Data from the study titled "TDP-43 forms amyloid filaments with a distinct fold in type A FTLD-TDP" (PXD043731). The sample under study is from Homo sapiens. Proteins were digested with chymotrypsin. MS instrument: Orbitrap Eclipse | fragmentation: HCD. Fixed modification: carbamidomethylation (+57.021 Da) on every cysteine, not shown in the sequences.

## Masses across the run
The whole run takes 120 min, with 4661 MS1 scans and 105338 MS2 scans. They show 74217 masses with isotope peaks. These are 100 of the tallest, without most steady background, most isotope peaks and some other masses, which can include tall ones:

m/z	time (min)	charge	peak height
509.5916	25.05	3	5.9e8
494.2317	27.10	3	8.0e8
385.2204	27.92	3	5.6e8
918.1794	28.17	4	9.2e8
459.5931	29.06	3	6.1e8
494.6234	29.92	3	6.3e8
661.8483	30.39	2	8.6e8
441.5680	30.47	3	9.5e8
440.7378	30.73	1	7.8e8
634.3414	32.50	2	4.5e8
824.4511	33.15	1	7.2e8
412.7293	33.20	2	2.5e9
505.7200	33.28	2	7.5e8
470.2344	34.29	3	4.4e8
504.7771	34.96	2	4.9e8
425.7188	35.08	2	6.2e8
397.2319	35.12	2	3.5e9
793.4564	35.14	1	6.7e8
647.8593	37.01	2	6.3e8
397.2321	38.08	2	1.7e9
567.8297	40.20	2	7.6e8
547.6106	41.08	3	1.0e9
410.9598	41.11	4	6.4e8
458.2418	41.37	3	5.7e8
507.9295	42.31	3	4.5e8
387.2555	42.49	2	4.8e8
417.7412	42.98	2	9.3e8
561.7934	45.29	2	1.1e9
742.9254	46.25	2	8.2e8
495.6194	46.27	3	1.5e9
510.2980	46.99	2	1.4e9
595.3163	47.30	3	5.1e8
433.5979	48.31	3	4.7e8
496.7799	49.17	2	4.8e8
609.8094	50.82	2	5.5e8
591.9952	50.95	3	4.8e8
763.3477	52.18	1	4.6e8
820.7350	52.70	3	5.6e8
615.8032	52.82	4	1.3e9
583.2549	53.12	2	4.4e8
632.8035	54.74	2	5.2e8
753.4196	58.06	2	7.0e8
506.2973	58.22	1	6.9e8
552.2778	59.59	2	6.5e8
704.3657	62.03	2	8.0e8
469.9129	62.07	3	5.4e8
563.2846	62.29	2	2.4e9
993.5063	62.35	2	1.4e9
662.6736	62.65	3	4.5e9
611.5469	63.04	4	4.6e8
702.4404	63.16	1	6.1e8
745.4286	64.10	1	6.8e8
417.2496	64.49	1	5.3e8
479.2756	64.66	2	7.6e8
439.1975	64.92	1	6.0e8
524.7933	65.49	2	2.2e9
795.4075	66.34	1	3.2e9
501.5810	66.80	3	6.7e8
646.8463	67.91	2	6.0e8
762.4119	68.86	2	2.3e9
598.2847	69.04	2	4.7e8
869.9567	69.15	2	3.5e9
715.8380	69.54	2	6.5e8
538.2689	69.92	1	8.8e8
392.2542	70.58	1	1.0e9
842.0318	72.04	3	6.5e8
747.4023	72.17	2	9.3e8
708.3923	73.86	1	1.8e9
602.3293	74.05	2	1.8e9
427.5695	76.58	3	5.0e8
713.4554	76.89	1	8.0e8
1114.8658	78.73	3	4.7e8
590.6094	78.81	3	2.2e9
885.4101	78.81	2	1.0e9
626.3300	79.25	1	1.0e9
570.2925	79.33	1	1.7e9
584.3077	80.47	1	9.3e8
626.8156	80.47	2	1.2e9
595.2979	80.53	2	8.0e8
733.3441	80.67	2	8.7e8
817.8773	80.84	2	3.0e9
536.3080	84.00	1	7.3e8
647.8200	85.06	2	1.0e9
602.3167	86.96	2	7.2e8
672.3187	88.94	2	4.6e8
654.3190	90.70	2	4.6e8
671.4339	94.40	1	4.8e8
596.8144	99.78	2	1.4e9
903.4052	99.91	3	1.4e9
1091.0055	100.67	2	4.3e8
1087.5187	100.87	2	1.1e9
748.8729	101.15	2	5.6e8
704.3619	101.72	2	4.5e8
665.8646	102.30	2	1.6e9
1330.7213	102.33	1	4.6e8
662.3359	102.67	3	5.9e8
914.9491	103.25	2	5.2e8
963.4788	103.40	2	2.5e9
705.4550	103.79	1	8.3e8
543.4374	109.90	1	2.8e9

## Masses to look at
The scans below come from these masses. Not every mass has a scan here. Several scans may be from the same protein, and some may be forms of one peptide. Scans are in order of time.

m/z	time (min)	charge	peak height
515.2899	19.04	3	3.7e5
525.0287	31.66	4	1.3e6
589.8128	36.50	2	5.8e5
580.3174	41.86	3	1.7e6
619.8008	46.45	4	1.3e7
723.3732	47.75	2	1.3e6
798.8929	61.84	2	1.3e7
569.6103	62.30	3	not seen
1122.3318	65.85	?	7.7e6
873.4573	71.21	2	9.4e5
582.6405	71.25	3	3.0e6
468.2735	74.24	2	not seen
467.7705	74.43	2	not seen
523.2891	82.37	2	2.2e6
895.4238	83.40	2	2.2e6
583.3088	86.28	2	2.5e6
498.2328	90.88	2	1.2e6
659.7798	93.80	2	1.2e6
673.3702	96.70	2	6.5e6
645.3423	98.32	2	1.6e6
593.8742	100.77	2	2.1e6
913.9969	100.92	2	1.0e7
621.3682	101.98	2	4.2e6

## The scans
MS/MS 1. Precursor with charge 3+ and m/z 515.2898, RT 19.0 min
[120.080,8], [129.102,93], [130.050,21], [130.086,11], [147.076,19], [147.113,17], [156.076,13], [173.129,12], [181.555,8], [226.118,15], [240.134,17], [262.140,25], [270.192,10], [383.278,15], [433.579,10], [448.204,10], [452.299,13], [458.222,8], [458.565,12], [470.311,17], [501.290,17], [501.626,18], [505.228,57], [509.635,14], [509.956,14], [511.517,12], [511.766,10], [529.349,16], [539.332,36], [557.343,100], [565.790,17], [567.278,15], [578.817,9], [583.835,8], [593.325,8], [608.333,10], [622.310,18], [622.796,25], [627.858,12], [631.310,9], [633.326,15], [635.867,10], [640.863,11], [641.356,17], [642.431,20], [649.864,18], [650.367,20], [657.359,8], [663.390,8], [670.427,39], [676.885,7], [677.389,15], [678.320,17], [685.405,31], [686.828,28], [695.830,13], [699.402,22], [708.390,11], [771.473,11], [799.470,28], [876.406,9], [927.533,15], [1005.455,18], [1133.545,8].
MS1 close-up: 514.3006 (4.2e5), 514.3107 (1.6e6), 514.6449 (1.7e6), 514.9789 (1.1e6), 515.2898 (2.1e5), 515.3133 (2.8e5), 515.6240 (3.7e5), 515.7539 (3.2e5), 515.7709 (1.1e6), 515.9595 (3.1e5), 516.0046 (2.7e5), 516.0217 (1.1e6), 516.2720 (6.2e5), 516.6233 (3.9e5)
Fragment assignments: b12^2+ (699.402), y1-NH3 (130.050), b11^2+ isotope (650.367), y1 (147.076), b11^2+ (649.864), b11-NH3^2+ (641.356), b11-H2O^2+ (640.863), y12^2+ (708.390), y4-H2O (458.222)
Candidates:
- KVRQADITRETVQ (confidence 80%)
Protein: Late secretory pathway protein AVL9 homolog (AVL9, Q8NBF6), if the peptide is right

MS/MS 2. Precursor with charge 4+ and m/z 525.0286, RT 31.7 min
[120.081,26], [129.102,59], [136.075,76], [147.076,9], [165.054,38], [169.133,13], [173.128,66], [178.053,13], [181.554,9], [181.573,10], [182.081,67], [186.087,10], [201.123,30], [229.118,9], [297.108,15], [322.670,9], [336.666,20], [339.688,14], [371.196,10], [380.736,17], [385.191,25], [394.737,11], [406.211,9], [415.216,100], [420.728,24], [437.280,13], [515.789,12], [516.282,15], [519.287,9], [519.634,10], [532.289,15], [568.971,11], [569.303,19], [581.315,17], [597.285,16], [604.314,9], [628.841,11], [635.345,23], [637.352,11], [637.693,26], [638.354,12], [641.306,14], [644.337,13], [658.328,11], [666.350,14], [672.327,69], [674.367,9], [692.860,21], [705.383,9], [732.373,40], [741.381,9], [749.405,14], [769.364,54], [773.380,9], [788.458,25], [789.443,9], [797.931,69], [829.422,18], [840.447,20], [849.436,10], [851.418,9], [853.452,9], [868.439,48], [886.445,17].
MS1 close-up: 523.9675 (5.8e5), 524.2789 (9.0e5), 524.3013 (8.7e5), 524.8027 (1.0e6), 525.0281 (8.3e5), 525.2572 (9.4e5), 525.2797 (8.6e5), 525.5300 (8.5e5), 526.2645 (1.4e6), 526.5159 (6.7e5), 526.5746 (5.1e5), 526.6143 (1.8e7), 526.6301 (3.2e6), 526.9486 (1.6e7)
Fragment assignments: y14^2+ (797.931), a2 (173.128), b2 (201.123), y11^2+ (635.345), y12^2+ (692.860), y14^3+ (532.289), y13^2+ (749.405), y15-NH3^2+ (853.452), y6 (705.383)
Candidates:
- SLSSQPIDHEGIKSKLSDR (confidence 90%)
Protein: Phosphofurin acidic cluster sorting protein 1 (PACS1, Q6VY07)

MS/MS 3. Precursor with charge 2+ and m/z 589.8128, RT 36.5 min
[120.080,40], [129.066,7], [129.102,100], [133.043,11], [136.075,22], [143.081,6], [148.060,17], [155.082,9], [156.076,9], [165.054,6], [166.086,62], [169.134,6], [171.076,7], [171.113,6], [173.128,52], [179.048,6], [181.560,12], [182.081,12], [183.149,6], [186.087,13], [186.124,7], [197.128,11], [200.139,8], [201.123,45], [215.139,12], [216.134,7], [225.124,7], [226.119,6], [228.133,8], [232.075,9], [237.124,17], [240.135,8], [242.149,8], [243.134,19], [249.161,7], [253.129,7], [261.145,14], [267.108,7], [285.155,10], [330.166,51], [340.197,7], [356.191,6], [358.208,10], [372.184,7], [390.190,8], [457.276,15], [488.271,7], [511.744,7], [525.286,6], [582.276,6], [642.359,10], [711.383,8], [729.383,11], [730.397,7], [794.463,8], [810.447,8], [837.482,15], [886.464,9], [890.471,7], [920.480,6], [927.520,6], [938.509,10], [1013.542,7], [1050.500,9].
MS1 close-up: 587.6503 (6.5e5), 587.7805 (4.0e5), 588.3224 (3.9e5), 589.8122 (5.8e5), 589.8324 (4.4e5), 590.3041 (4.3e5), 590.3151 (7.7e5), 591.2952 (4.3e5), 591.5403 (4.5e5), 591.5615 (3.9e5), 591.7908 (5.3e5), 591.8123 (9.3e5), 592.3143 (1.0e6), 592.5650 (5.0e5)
Fragment assignments: y1 (166.086), imm. F (120.080), y2 (237.124), b5 (457.276), int GGA (186.087), b8 (729.383), b4 (358.208), b7 (642.359), int VGQ (285.155), b8-H2O (711.383), b9-H2O (810.447), int AVG (228.133), b12 (1013.542), b4-H2O (340.197), b8-H2O^2+ (356.191)
Candidates:
- TGKAVGQSVGGAF (confidence 99%)
Protein: Late secretory pathway protein AVL9 homolog (AVL9, Q8NBF6)

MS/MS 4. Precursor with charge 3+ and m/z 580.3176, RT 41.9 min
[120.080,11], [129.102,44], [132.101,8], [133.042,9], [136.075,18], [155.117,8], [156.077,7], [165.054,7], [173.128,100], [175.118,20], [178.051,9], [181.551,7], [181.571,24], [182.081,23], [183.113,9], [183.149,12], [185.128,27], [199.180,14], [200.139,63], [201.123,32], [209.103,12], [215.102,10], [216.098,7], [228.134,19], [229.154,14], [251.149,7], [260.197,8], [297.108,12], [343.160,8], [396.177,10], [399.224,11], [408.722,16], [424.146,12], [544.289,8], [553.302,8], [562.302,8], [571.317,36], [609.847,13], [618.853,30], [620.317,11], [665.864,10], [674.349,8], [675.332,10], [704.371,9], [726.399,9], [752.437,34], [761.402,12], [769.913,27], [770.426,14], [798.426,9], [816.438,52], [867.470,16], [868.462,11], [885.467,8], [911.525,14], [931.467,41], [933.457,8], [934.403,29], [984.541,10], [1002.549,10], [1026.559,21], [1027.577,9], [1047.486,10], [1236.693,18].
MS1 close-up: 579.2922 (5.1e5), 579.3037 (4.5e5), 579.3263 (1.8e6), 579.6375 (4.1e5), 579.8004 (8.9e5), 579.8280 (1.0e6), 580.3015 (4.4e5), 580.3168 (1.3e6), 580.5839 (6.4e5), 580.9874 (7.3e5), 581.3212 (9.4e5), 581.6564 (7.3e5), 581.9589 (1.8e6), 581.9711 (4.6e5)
Fragment assignments: a2 (173.128), b2 (201.123), y11^2+ (618.853), y14^2+ (769.913), y9 (1026.559), y11 (1236.693), y8 (911.525), y11-H2O^2+ (609.847), y14-NH3^2+ (761.402), b2-H2O (183.113), y13^2+ (726.399), y2 (260.197), y1 (132.101)
Candidates:
- SLSSQPIDHEGIKSKL (confidence 90%)
Protein: Phosphofurin acidic cluster sorting protein 1 (PACS1, Q6VY07)

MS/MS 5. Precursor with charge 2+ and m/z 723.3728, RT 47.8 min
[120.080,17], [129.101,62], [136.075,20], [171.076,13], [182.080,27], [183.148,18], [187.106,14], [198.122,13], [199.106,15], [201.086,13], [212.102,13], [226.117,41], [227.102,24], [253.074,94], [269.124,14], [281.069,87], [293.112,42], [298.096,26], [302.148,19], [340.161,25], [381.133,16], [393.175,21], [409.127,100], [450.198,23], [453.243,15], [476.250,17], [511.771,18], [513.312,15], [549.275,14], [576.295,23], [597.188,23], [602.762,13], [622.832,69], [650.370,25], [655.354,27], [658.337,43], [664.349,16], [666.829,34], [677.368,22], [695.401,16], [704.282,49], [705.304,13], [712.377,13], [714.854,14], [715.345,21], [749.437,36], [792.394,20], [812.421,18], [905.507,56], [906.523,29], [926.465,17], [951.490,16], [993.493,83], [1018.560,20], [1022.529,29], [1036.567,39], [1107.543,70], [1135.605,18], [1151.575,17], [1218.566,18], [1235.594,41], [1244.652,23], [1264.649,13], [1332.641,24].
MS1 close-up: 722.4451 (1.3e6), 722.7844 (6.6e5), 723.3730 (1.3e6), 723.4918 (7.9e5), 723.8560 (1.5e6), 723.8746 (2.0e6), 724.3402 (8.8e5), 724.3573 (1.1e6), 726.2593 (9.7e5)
Fragment assignments: y9 (993.493), y10 (1107.543), y2-H2O (293.112), y11 (1235.594), y12^2+ (666.829), y1 (182.080), int PQN (340.161), y12 (1332.641), imm. Y (136.075), y11-NH3 (1218.566), b11 (1135.605), a2 (183.148), b9^2+ (476.250), b9 (951.490), int PQNPAR (664.349), b4 (453.243), precursor-NH3^2+ (714.854), b12 (1264.649)
Candidates:
- IPQNPARSSLAEY (confidence 95%)
Protein: Nuclear RNA export factor 1 (NXF1, Q9UBU9)

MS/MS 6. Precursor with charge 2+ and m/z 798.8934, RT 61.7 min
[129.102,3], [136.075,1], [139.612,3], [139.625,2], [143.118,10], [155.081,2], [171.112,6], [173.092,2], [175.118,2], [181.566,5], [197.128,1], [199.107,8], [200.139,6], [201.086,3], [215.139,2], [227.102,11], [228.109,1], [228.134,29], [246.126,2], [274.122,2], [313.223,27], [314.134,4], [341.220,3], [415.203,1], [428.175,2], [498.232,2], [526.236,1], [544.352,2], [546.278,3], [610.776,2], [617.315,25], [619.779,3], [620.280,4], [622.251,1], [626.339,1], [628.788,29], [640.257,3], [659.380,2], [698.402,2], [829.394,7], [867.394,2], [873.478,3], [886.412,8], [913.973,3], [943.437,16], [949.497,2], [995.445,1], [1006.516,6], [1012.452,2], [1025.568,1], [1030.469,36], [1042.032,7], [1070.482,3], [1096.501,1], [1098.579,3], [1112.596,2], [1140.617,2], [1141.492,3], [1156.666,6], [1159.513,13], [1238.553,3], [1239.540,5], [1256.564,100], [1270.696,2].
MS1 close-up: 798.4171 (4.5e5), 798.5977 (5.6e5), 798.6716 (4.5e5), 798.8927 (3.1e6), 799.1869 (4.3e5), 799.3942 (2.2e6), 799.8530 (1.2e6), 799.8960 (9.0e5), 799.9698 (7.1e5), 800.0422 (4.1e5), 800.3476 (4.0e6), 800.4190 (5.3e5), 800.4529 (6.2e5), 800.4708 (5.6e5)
Fragment assignments: y12 (1256.564), y10 (1030.469), b3 (228.134), y12^2+ (628.788), a4 (313.223), y5 (617.315), y9 (943.437), y11 (1159.513), int PE (227.102), a2 (143.118), int PE-CO (199.107), y8 (886.412), y7 (829.394), b2 (171.112), a3 (200.139), y12-NH3 (1239.540), int PES (314.134), y12-H2O^2+ isotope (620.280), y12-H2O (1238.553), y12-H2O^2+ (619.779), b4 (341.220), y11-H2O (1141.492), y4 (546.278), y10-H2O (1012.452), int GP (155.081), int PESGG (428.175)
Candidates:
- LGGIPESGGPDARQGW (confidence 99%)
Protein: Nurim (NRM, Q8IXM6)

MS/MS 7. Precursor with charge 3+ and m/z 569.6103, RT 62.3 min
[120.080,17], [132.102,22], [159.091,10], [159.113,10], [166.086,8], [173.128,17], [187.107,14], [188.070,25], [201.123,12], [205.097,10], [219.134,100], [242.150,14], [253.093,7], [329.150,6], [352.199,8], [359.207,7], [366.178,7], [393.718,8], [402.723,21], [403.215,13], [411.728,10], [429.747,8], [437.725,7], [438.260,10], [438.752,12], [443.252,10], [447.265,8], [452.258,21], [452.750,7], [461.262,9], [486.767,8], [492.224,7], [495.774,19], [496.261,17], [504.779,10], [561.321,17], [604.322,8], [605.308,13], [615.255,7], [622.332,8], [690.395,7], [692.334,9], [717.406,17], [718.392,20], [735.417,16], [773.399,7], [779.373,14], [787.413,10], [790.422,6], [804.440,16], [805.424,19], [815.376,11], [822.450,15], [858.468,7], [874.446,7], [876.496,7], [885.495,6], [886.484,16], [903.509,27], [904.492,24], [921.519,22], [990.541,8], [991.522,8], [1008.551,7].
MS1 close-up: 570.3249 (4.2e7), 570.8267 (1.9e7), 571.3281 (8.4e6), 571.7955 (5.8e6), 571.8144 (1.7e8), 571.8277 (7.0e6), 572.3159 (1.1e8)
Fragment assignments: b5 (496.261), b8 (779.373), y7 (815.376), imm. W (159.091), y1 (205.097), b14-H2O^2+ (692.334), b3 (352.199), b9-H2O (874.446), y5 (615.255), b9-H2O^2+ (437.725)
Candidates:
- TIHSGPEGLSIHDGTW (confidence 90%)
Protein: Saccharopine dehydrogenase-like oxidoreductase (SCCPDH, Q8NBX0)

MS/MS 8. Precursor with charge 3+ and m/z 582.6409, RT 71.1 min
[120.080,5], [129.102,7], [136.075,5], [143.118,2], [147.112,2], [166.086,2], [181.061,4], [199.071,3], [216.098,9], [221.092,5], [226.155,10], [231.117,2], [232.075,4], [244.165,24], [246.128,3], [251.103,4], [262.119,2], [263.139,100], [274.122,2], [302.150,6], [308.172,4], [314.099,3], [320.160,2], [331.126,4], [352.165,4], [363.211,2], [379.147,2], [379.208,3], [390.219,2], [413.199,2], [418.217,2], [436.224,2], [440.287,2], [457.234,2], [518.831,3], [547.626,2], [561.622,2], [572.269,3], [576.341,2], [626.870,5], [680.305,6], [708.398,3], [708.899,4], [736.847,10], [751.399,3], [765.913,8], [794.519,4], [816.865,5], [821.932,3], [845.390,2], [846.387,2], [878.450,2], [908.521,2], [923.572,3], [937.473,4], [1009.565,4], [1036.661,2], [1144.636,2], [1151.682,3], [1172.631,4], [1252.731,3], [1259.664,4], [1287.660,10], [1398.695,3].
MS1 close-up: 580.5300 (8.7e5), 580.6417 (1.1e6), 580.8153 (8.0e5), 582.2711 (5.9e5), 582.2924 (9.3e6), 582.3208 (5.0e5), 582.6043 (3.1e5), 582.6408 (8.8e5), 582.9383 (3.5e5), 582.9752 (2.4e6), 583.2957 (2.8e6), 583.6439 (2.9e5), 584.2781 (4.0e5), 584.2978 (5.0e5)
Fragment assignments: y2 (244.165), y2-H2O (226.155), b2 (216.098), y13^2+ (765.913), y1-H2O (129.102), imm. Y (136.075), y11^2+ (626.870), b3 (331.126), y7 (794.519), y12^2+ isotope (708.899), y9^2+ (518.831), b3-NH3 (314.099), y12^2+ (708.398), b2-NH3 (199.071), y11 (1252.731), y10 (1151.682), y8 (923.572), y1 (147.112), y10^2+ (576.341), int DLEV (457.234), y9 (1036.661), y4 (440.287)
Candidates:
- SQDYTDLEVRVPVPK (confidence 99%)
Protein: NudC domain-containing protein 3 (NUDCD3, Q8IVD9)

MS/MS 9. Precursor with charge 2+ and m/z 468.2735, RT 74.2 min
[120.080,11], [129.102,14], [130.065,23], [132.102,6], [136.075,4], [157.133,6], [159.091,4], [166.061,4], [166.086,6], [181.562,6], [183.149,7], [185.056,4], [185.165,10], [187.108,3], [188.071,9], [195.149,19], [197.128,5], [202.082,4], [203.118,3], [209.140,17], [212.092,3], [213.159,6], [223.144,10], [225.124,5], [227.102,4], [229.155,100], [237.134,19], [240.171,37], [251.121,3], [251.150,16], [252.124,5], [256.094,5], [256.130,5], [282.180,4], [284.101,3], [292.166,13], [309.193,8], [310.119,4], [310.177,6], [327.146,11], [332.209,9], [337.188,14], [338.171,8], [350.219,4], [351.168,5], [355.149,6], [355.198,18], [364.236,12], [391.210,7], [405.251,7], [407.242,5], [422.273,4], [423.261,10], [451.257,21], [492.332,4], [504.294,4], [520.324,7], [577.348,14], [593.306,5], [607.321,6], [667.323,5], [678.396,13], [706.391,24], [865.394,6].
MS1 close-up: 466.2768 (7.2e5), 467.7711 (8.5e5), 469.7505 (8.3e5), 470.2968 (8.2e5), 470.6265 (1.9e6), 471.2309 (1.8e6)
Fragment assignments: y2 (229.155), b7 (706.391), b2 (237.134), a2 (209.140), b6 (577.348), a7 (678.396), b3-H2O (332.209), b5 (520.324), y1 (132.102), b4 (407.242), b3 (350.219), a5 (492.332)
Candidates:
- HVLGLGEPL selected as M+1 (confidence 99%)
Protein: Nurim (NRM, Q8IXM6)

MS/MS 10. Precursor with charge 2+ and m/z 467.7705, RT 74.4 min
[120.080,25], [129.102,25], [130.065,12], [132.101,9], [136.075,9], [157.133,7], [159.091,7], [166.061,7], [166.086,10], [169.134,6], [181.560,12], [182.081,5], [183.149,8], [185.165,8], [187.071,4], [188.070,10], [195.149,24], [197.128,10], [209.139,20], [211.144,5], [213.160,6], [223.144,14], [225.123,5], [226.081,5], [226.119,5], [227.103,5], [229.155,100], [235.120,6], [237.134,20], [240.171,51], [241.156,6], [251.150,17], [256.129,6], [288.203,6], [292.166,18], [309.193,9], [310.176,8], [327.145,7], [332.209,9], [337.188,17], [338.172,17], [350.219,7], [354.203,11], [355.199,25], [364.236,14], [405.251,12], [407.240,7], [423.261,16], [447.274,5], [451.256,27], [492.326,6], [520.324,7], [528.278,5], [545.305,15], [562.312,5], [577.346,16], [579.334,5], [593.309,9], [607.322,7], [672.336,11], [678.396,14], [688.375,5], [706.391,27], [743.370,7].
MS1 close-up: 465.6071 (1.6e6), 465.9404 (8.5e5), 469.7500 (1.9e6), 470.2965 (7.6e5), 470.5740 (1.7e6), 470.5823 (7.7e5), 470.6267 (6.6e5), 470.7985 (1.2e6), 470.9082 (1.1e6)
Fragment assignments: y2 (229.155), b7 (706.391), a2 (209.139), b2 (237.134), b6 (577.346), a7 (678.396), y1 (132.101), b3-H2O (332.209), b4 (407.240), b5 (520.324), b3 (350.219), a5 (492.326), b7-H2O (688.375), y2-H2O (211.144)
Candidates:
- HVLGLGEPL (confidence 99%)
Protein: Nurim (NRM, Q8IXM6)

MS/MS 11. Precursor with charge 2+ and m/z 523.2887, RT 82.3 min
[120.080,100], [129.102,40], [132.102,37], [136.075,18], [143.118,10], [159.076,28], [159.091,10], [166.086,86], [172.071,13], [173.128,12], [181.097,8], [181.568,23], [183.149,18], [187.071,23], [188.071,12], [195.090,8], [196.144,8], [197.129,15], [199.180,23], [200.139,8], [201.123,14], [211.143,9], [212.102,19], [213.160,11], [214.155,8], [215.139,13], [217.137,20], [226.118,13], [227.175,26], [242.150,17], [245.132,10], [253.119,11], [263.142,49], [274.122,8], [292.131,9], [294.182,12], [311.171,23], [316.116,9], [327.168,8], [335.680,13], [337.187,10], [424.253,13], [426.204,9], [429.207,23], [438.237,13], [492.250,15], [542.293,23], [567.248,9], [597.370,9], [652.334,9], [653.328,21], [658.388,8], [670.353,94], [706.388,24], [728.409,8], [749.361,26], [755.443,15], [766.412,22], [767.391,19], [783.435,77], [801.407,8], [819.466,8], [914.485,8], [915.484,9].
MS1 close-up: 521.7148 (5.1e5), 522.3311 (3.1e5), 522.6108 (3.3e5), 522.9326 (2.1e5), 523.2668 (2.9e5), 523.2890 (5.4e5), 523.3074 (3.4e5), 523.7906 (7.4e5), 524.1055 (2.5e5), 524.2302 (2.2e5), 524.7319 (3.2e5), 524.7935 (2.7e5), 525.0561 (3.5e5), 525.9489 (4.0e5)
Fragment assignments: b6 (670.353), b7 (783.435), y2 (263.142), y1 (132.102), a2 (159.076), b5 (542.293), b2 (187.071), b4 (429.207), b7-NH3 (766.412), b6-NH3 (653.328), a7 (755.443), b6^2+ (335.680), y2-H2O (245.132), b6-H2O (652.334), b8 isotope (915.484), b8 (914.485), b6-NH3^2+ (327.168)
Candidates:
- DANKLQIML (confidence 95%)
Protein: Phosphofurin acidic cluster sorting protein 1 (PACS1, Q6VY07)

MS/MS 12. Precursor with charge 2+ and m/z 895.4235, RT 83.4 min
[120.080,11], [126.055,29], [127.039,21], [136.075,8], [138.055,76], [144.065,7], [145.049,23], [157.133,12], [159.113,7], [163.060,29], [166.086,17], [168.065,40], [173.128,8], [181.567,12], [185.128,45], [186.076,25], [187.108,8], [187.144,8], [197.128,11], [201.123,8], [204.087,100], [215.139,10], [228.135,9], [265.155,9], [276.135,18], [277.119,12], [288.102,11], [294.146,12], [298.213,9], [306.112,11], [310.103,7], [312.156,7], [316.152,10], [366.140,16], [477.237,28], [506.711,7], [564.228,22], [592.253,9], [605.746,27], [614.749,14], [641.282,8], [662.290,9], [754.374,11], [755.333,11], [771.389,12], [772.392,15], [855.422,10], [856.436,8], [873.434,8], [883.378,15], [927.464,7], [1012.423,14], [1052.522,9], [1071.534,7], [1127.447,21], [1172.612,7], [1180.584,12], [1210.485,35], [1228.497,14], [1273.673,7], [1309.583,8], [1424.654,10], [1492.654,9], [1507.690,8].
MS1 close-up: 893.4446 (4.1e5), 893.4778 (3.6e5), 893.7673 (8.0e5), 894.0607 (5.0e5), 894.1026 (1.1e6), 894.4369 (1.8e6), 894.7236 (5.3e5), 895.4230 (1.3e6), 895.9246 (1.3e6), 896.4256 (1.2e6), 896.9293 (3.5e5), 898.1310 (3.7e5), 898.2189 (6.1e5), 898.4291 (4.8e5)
Fragment assignments: b2 (185.128), y1 (166.086), y7-H2O (883.378), b11 (1180.584), a2 (157.133), imm. F (120.080), b13 (1424.654), b3 (298.213), y13 (1492.654), y5-H2O (592.253), b10 (1052.522), y2 (265.155), b14-H2O (1507.690), imm. Y (136.075)
Candidates:
- LALPDGAHNYQEDTVF (confidence 90%)
Protein: Late secretory pathway protein AVL9 homolog (AVL9, Q8NBF6)

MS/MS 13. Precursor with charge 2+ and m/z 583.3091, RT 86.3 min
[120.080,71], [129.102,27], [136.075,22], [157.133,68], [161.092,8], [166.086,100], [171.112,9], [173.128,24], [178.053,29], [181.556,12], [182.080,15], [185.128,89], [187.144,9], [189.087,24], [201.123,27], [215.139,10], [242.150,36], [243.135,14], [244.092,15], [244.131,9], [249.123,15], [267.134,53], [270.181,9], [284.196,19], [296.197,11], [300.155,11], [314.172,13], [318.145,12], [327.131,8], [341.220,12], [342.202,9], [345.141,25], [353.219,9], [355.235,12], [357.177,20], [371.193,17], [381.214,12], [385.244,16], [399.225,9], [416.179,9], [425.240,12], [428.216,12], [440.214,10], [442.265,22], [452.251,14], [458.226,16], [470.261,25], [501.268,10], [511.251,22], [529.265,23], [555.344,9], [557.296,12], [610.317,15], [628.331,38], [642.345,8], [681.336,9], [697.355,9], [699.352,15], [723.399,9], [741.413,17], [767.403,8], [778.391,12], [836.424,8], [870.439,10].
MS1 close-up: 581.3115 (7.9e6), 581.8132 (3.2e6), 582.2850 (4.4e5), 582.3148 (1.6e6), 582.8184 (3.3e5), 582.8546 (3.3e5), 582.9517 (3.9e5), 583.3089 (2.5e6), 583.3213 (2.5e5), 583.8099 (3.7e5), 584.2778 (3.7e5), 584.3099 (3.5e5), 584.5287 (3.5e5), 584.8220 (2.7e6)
Fragment assignments: y1 (166.086), b2 (185.128), imm. F (120.080), a2 (157.133), y2 (267.134), b7 (628.331), int VT (201.123), int TGGE (345.141), int ST (189.087), int VT-CO (173.128), b5 (442.265), int GGEI (357.177), b3 (284.196), b8 (741.413), int GEIA (371.193), b4 (385.244), y2-H2O (249.123), int GGE (244.092), b7-H2O (610.317), int EI (243.135), int EIA (314.172), int GEI (300.155), int EI-CO (215.139), b8-H2O (723.399), int ST-CO (161.092)
Candidates:
- ALVTGGEIASTF (confidence 99%)
Protein: T-complex protein 1 subunit beta (CCT2, P78371)

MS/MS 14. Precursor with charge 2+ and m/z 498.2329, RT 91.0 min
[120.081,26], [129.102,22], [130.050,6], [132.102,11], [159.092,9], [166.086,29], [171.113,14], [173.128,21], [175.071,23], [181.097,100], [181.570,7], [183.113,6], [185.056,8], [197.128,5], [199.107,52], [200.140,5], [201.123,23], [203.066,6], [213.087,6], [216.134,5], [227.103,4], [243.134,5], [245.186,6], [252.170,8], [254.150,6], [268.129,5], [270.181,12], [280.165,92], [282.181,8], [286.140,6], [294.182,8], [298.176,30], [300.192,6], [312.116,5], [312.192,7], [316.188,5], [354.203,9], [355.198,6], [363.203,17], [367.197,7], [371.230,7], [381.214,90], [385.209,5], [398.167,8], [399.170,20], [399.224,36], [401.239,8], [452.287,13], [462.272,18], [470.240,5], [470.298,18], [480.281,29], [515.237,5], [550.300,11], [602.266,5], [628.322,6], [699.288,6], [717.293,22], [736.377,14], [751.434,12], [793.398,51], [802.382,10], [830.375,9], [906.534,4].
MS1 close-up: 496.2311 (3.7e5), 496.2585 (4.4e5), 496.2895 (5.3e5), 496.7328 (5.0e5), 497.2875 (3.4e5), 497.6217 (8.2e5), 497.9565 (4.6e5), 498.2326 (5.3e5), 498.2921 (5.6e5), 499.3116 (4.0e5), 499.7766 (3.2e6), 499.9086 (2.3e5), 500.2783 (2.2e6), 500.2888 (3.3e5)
Fragment assignments: y6 (793.398), y1 (166.086), imm. F (120.081), a2 (175.071), b6 (717.293), y5 (736.377), y4 (550.300), a7 (802.382), b7 (830.375), imm. W (159.092), b2-H2O (185.056), b2 (203.066), b6-H2O (699.288), int GWRD (515.237), b5 (602.266)
Candidates:
- DSGWRDLF (confidence 99%)
Protein: Phosphofurin acidic cluster sorting protein 1 (PACS1, Q6VY07)

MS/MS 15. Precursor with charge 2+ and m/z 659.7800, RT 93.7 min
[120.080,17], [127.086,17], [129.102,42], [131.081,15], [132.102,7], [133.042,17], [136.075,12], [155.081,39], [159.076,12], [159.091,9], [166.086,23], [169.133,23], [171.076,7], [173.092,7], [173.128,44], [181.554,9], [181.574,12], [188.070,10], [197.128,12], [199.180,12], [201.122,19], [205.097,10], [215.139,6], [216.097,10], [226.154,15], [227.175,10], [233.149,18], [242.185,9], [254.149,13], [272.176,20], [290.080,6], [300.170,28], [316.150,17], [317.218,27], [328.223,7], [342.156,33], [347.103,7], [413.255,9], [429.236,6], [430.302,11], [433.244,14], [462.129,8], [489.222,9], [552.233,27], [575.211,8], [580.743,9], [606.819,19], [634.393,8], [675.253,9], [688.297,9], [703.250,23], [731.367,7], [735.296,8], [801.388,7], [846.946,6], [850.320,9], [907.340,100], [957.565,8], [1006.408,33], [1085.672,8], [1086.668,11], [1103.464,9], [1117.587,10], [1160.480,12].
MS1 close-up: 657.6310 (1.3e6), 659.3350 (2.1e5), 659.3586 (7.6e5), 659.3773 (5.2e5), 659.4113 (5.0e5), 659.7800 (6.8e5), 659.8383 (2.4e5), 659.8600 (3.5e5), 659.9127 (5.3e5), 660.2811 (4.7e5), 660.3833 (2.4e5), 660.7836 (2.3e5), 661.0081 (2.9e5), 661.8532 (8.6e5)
Fragment assignments: y7 (907.340), y8 (1006.408), y2 (342.156), y9^2+ (552.233), imm. F (120.080), a2 (131.081), int GPV (254.149), b2 (159.076), y10 (1160.480), b3 (216.097), y1 (205.097), imm. W (159.091), y6 (850.320), y9 (1103.464), y3 (489.222), y10^2+ (580.743), y5 (735.296)
Candidates:
- SAGPVGDDMFHW (confidence 99%)
Protein: Ubiquitin-conjugating enzyme E2 D2 (UBE2D2, P62837) (or a close relative)

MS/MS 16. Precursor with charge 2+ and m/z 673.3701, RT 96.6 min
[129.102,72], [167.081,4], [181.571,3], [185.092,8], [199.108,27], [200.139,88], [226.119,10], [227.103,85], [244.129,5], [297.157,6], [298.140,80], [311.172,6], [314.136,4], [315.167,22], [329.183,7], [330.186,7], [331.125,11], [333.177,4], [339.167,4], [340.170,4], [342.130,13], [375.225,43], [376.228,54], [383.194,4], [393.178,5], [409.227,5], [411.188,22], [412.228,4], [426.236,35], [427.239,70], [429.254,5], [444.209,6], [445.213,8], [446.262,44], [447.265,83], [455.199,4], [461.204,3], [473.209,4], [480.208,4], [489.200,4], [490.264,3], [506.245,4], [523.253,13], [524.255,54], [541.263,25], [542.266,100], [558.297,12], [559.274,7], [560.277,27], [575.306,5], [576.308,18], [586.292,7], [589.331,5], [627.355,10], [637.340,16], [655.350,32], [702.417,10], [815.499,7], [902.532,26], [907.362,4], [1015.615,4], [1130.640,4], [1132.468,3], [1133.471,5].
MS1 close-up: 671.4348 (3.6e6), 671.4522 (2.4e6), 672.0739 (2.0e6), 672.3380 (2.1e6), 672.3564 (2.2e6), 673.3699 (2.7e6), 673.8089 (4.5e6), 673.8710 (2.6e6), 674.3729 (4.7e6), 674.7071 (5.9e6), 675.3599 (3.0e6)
Fragment assignments: y8 (902.532), b4 (331.125), y6 (702.417), y7 (815.499), b5 (444.209), y5 (589.331), y9 (1015.615), y10 (1130.640), y4 (490.264)
Candidates:
- SGADISIIVRDSL (confidence 90%)
Protein: Vacuolar protein sorting-associated protein 4A (VPS4A, Q9UN37)

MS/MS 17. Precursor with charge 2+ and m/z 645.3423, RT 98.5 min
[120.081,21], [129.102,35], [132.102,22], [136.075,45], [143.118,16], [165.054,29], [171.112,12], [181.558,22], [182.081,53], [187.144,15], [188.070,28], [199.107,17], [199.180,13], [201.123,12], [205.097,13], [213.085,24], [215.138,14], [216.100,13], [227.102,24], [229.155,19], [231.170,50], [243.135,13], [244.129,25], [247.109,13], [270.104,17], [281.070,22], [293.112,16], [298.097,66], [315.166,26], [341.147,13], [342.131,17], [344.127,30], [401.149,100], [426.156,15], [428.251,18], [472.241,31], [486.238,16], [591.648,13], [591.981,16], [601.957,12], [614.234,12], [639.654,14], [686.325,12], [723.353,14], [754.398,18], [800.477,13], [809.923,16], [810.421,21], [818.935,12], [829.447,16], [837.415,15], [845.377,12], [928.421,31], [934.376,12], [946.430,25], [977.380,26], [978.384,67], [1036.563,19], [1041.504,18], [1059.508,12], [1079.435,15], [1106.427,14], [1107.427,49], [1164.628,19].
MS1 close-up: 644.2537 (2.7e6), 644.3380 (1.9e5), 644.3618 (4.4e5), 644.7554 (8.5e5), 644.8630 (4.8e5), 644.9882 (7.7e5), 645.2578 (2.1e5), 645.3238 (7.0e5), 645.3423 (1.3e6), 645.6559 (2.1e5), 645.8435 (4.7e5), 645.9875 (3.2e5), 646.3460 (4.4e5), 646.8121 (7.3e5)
Fragment assignments: y2 (231.170), b10-H2O (928.421), b4 (315.166), b3 (244.129), b10 (946.430), y1 (132.102), b5 (428.251), b11-H2O (1041.504), b9 (845.377), b11 (1059.508)
Candidates:
- SGVALGEACTIVL (confidence 99%)
Protein: T-complex protein 1 subunit beta (CCT2, P78371)

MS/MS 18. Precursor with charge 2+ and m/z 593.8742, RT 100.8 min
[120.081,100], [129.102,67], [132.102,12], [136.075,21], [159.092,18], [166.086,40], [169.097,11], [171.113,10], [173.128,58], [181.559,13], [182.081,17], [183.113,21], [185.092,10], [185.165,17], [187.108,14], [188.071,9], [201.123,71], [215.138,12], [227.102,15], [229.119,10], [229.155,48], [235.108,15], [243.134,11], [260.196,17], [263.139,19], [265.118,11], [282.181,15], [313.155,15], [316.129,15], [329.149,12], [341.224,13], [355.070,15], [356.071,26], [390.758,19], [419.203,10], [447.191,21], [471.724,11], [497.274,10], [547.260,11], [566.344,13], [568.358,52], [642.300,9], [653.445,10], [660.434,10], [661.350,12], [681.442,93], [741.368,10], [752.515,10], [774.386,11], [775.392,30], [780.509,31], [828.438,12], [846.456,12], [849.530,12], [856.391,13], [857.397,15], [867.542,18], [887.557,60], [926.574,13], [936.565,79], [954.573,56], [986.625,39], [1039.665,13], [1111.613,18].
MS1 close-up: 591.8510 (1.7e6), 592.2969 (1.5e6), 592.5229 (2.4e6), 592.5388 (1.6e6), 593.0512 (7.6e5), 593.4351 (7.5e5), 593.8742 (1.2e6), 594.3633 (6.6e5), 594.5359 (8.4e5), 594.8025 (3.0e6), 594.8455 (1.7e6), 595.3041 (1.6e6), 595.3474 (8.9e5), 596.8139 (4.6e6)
Fragment assignments: b2 (201.123), y9 (887.557), a2 (173.128), y10 (986.625), b2-H2O (183.113), y2 (260.196), b3-H2O (282.181), y1 (132.102), y6 (660.434)
Candidates:
- VTVGGITSVIKL (confidence 90%)
Protein: Saccharopine dehydrogenase-like oxidoreductase (SCCPDH, Q8NBX0)

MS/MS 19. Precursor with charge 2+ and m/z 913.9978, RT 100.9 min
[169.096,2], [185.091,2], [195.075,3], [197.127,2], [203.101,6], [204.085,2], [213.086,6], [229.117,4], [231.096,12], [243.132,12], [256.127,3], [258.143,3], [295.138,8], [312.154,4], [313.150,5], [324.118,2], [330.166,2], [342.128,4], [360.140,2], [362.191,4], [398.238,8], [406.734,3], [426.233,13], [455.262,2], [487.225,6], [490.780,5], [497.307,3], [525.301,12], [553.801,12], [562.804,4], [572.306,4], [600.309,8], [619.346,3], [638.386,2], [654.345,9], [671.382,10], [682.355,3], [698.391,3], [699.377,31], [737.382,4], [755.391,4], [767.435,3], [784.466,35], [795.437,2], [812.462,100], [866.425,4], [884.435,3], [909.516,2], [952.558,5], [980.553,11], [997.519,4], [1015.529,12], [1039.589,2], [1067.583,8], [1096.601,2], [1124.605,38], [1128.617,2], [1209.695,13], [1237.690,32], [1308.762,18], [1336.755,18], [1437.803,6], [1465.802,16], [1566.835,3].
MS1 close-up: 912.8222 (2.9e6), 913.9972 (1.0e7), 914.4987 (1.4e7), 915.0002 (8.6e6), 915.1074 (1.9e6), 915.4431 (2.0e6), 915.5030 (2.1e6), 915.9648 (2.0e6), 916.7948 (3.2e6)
Fragment assignments: b7 (812.462), b11 (1124.605), a7 (784.466), b12 (1237.690), b6 (699.377), a13 (1308.762), b13 (1336.755), b14 (1465.802), a12 (1209.695), int PASGL (426.233), y10 (1015.529), int ET (231.096), int PASGLV (525.301), b11-H2O^2+ (553.801), y2-H2O (243.132), b9 (980.553), a6 (671.382), b10 (1067.583), b5 (600.309), b4 (487.225), int ET-H2O (213.086), int ET-CO (203.101), a14 (1437.803), int PASG (313.150), a9 (952.558), b9^2+ (490.780), int ETE-H2O (342.128), y3 (362.191), int VET-H2O (312.154), b11^2+ (562.804), y10-H2O (997.519), int VE (229.117), b12^2+ (619.346), b15 (1566.835), int PAS (256.127), int SGL (258.143), b6-NH3 (682.355), b8^2+ (455.262), y11 (1128.617), a10 (1039.589), int VET (330.166), int PA (169.096), b8 (909.516), b7-NH3 (795.437), int ETE (360.140)
Candidates:
- RSNEIVLPASGLVETEL (confidence 99%)
Protein: Phosphofurin acidic cluster sorting protein 1 (PACS1, Q6VY07)

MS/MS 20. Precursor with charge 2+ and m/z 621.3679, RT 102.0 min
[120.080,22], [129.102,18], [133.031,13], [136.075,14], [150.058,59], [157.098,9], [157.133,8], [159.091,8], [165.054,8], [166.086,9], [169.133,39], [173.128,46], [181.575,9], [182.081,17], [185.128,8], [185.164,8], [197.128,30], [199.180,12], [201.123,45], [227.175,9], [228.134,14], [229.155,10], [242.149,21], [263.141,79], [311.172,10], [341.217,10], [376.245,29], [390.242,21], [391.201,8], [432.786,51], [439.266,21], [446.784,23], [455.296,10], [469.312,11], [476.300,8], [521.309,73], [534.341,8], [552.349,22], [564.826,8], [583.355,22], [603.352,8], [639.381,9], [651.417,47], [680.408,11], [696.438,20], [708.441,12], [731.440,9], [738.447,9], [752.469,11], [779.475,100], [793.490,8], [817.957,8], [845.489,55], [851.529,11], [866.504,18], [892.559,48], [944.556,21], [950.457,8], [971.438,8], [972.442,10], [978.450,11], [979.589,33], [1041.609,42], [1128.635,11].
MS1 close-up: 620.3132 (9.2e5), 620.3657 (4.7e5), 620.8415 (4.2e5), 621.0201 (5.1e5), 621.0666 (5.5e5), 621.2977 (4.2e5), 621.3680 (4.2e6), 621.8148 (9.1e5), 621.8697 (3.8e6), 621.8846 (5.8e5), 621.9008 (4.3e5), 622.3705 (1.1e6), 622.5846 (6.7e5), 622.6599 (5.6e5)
Fragment assignments: y2 (263.141), y10^2+ (521.309), y1 (150.058), y8 (845.489), int PVNKLV (651.417), a2 (173.128), b2 (201.123), y10 (1041.609), b10 (979.589), int PVNKL (552.349), y9 (944.556), int GAL (242.149), int PVNK (439.266), int VGA (228.134), b8 (851.529), y11 (1128.635), b7 (752.469), int PVN (311.172), int VNKL (455.296), int LVGA (341.217), y7 (731.440), b6 (639.381), y4 (391.201), y11^2+ (564.826), y6 (603.352)
Candidates:
- ISPVNKLVGALM (confidence 99%)
Protein: Late secretory pathway protein AVL9 homolog (AVL9, Q8NBF6)

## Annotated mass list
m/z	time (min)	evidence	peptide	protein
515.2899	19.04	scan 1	KVRQADITRETVQ (uncertain)	AVL9, if the peptide is right
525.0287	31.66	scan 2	SLSSQPIDHEGIKSKLSDR	PACS1
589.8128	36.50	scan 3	TGKAVGQSVGGAF	AVL9
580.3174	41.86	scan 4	SLSSQPIDHEGIKSKL	PACS1
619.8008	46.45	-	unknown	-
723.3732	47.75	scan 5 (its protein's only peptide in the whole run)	IPQNPARSSLAEY	NXF1 (rests on one peptide)
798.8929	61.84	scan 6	LGGIPESGGPDARQGW	NRM
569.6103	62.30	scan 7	TIHSGPEGLSIHDGTW	SCCPDH
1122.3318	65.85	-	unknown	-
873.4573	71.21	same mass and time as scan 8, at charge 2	SQDYTDLEVRVPVPK	NUDCD3
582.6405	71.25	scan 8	SQDYTDLEVRVPVPK	NUDCD3
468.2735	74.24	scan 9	HVLGLGEPL selected as M+1	NRM
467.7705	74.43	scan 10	HVLGLGEPL	NRM
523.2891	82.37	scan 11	DANKLQIML	PACS1
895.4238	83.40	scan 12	LALPDGAHNYQEDTVF	AVL9
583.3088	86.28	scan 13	ALVTGGEIASTF	CCT2
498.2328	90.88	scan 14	DSGWRDLF	PACS1
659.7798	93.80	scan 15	SAGPVGDDMFHW	UBE2D2 (or a close relative)
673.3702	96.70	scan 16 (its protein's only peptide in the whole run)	SGADISIIVRDSL	VPS4A (rests on one peptide)
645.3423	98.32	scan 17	SGVALGEACTIVL	CCT2
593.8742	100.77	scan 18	VTVGGITSVIKL	SCCPDH
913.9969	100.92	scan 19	RSNEIVLPASGLVETEL	PACS1
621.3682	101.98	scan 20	ISPVNKLVGALM	AVL9

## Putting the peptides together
- Scans 2, 4, 11, 14 and 19: 5 peptides of Phosphofurin acidic cluster sorting protein 1 (PACS1, Q6VY07). These scans cover residues 155-171, 186-194, 252-270 and 686-693 of its 963 residues.
- Scans 3, 12 and 20: 3 peptides of Late secretory pathway protein AVL9 homolog (AVL9, Q8NBF6). These scans cover residues 60-75, 208-219 and 606-618 of its 648 residues. Scan 1 may belong here too.
- Scans 6, 9 and 10: 2 peptides of Nurim (NRM, Q8IXM6). These scans cover residues 35-50 and 173-181 of its 262 residues.
- Scans 7 and 18: 2 peptides of Saccharopine dehydrogenase-like oxidoreductase (SCCPDH, Q8NBX0). These scans cover residues 182-197 and 278-289 of its 429 residues.
- Scans 13 and 17: 2 peptides of T-complex protein 1 subunit beta (CCT2, P78371). These scans cover residues 324-335 and 363-375 of its 535 residues.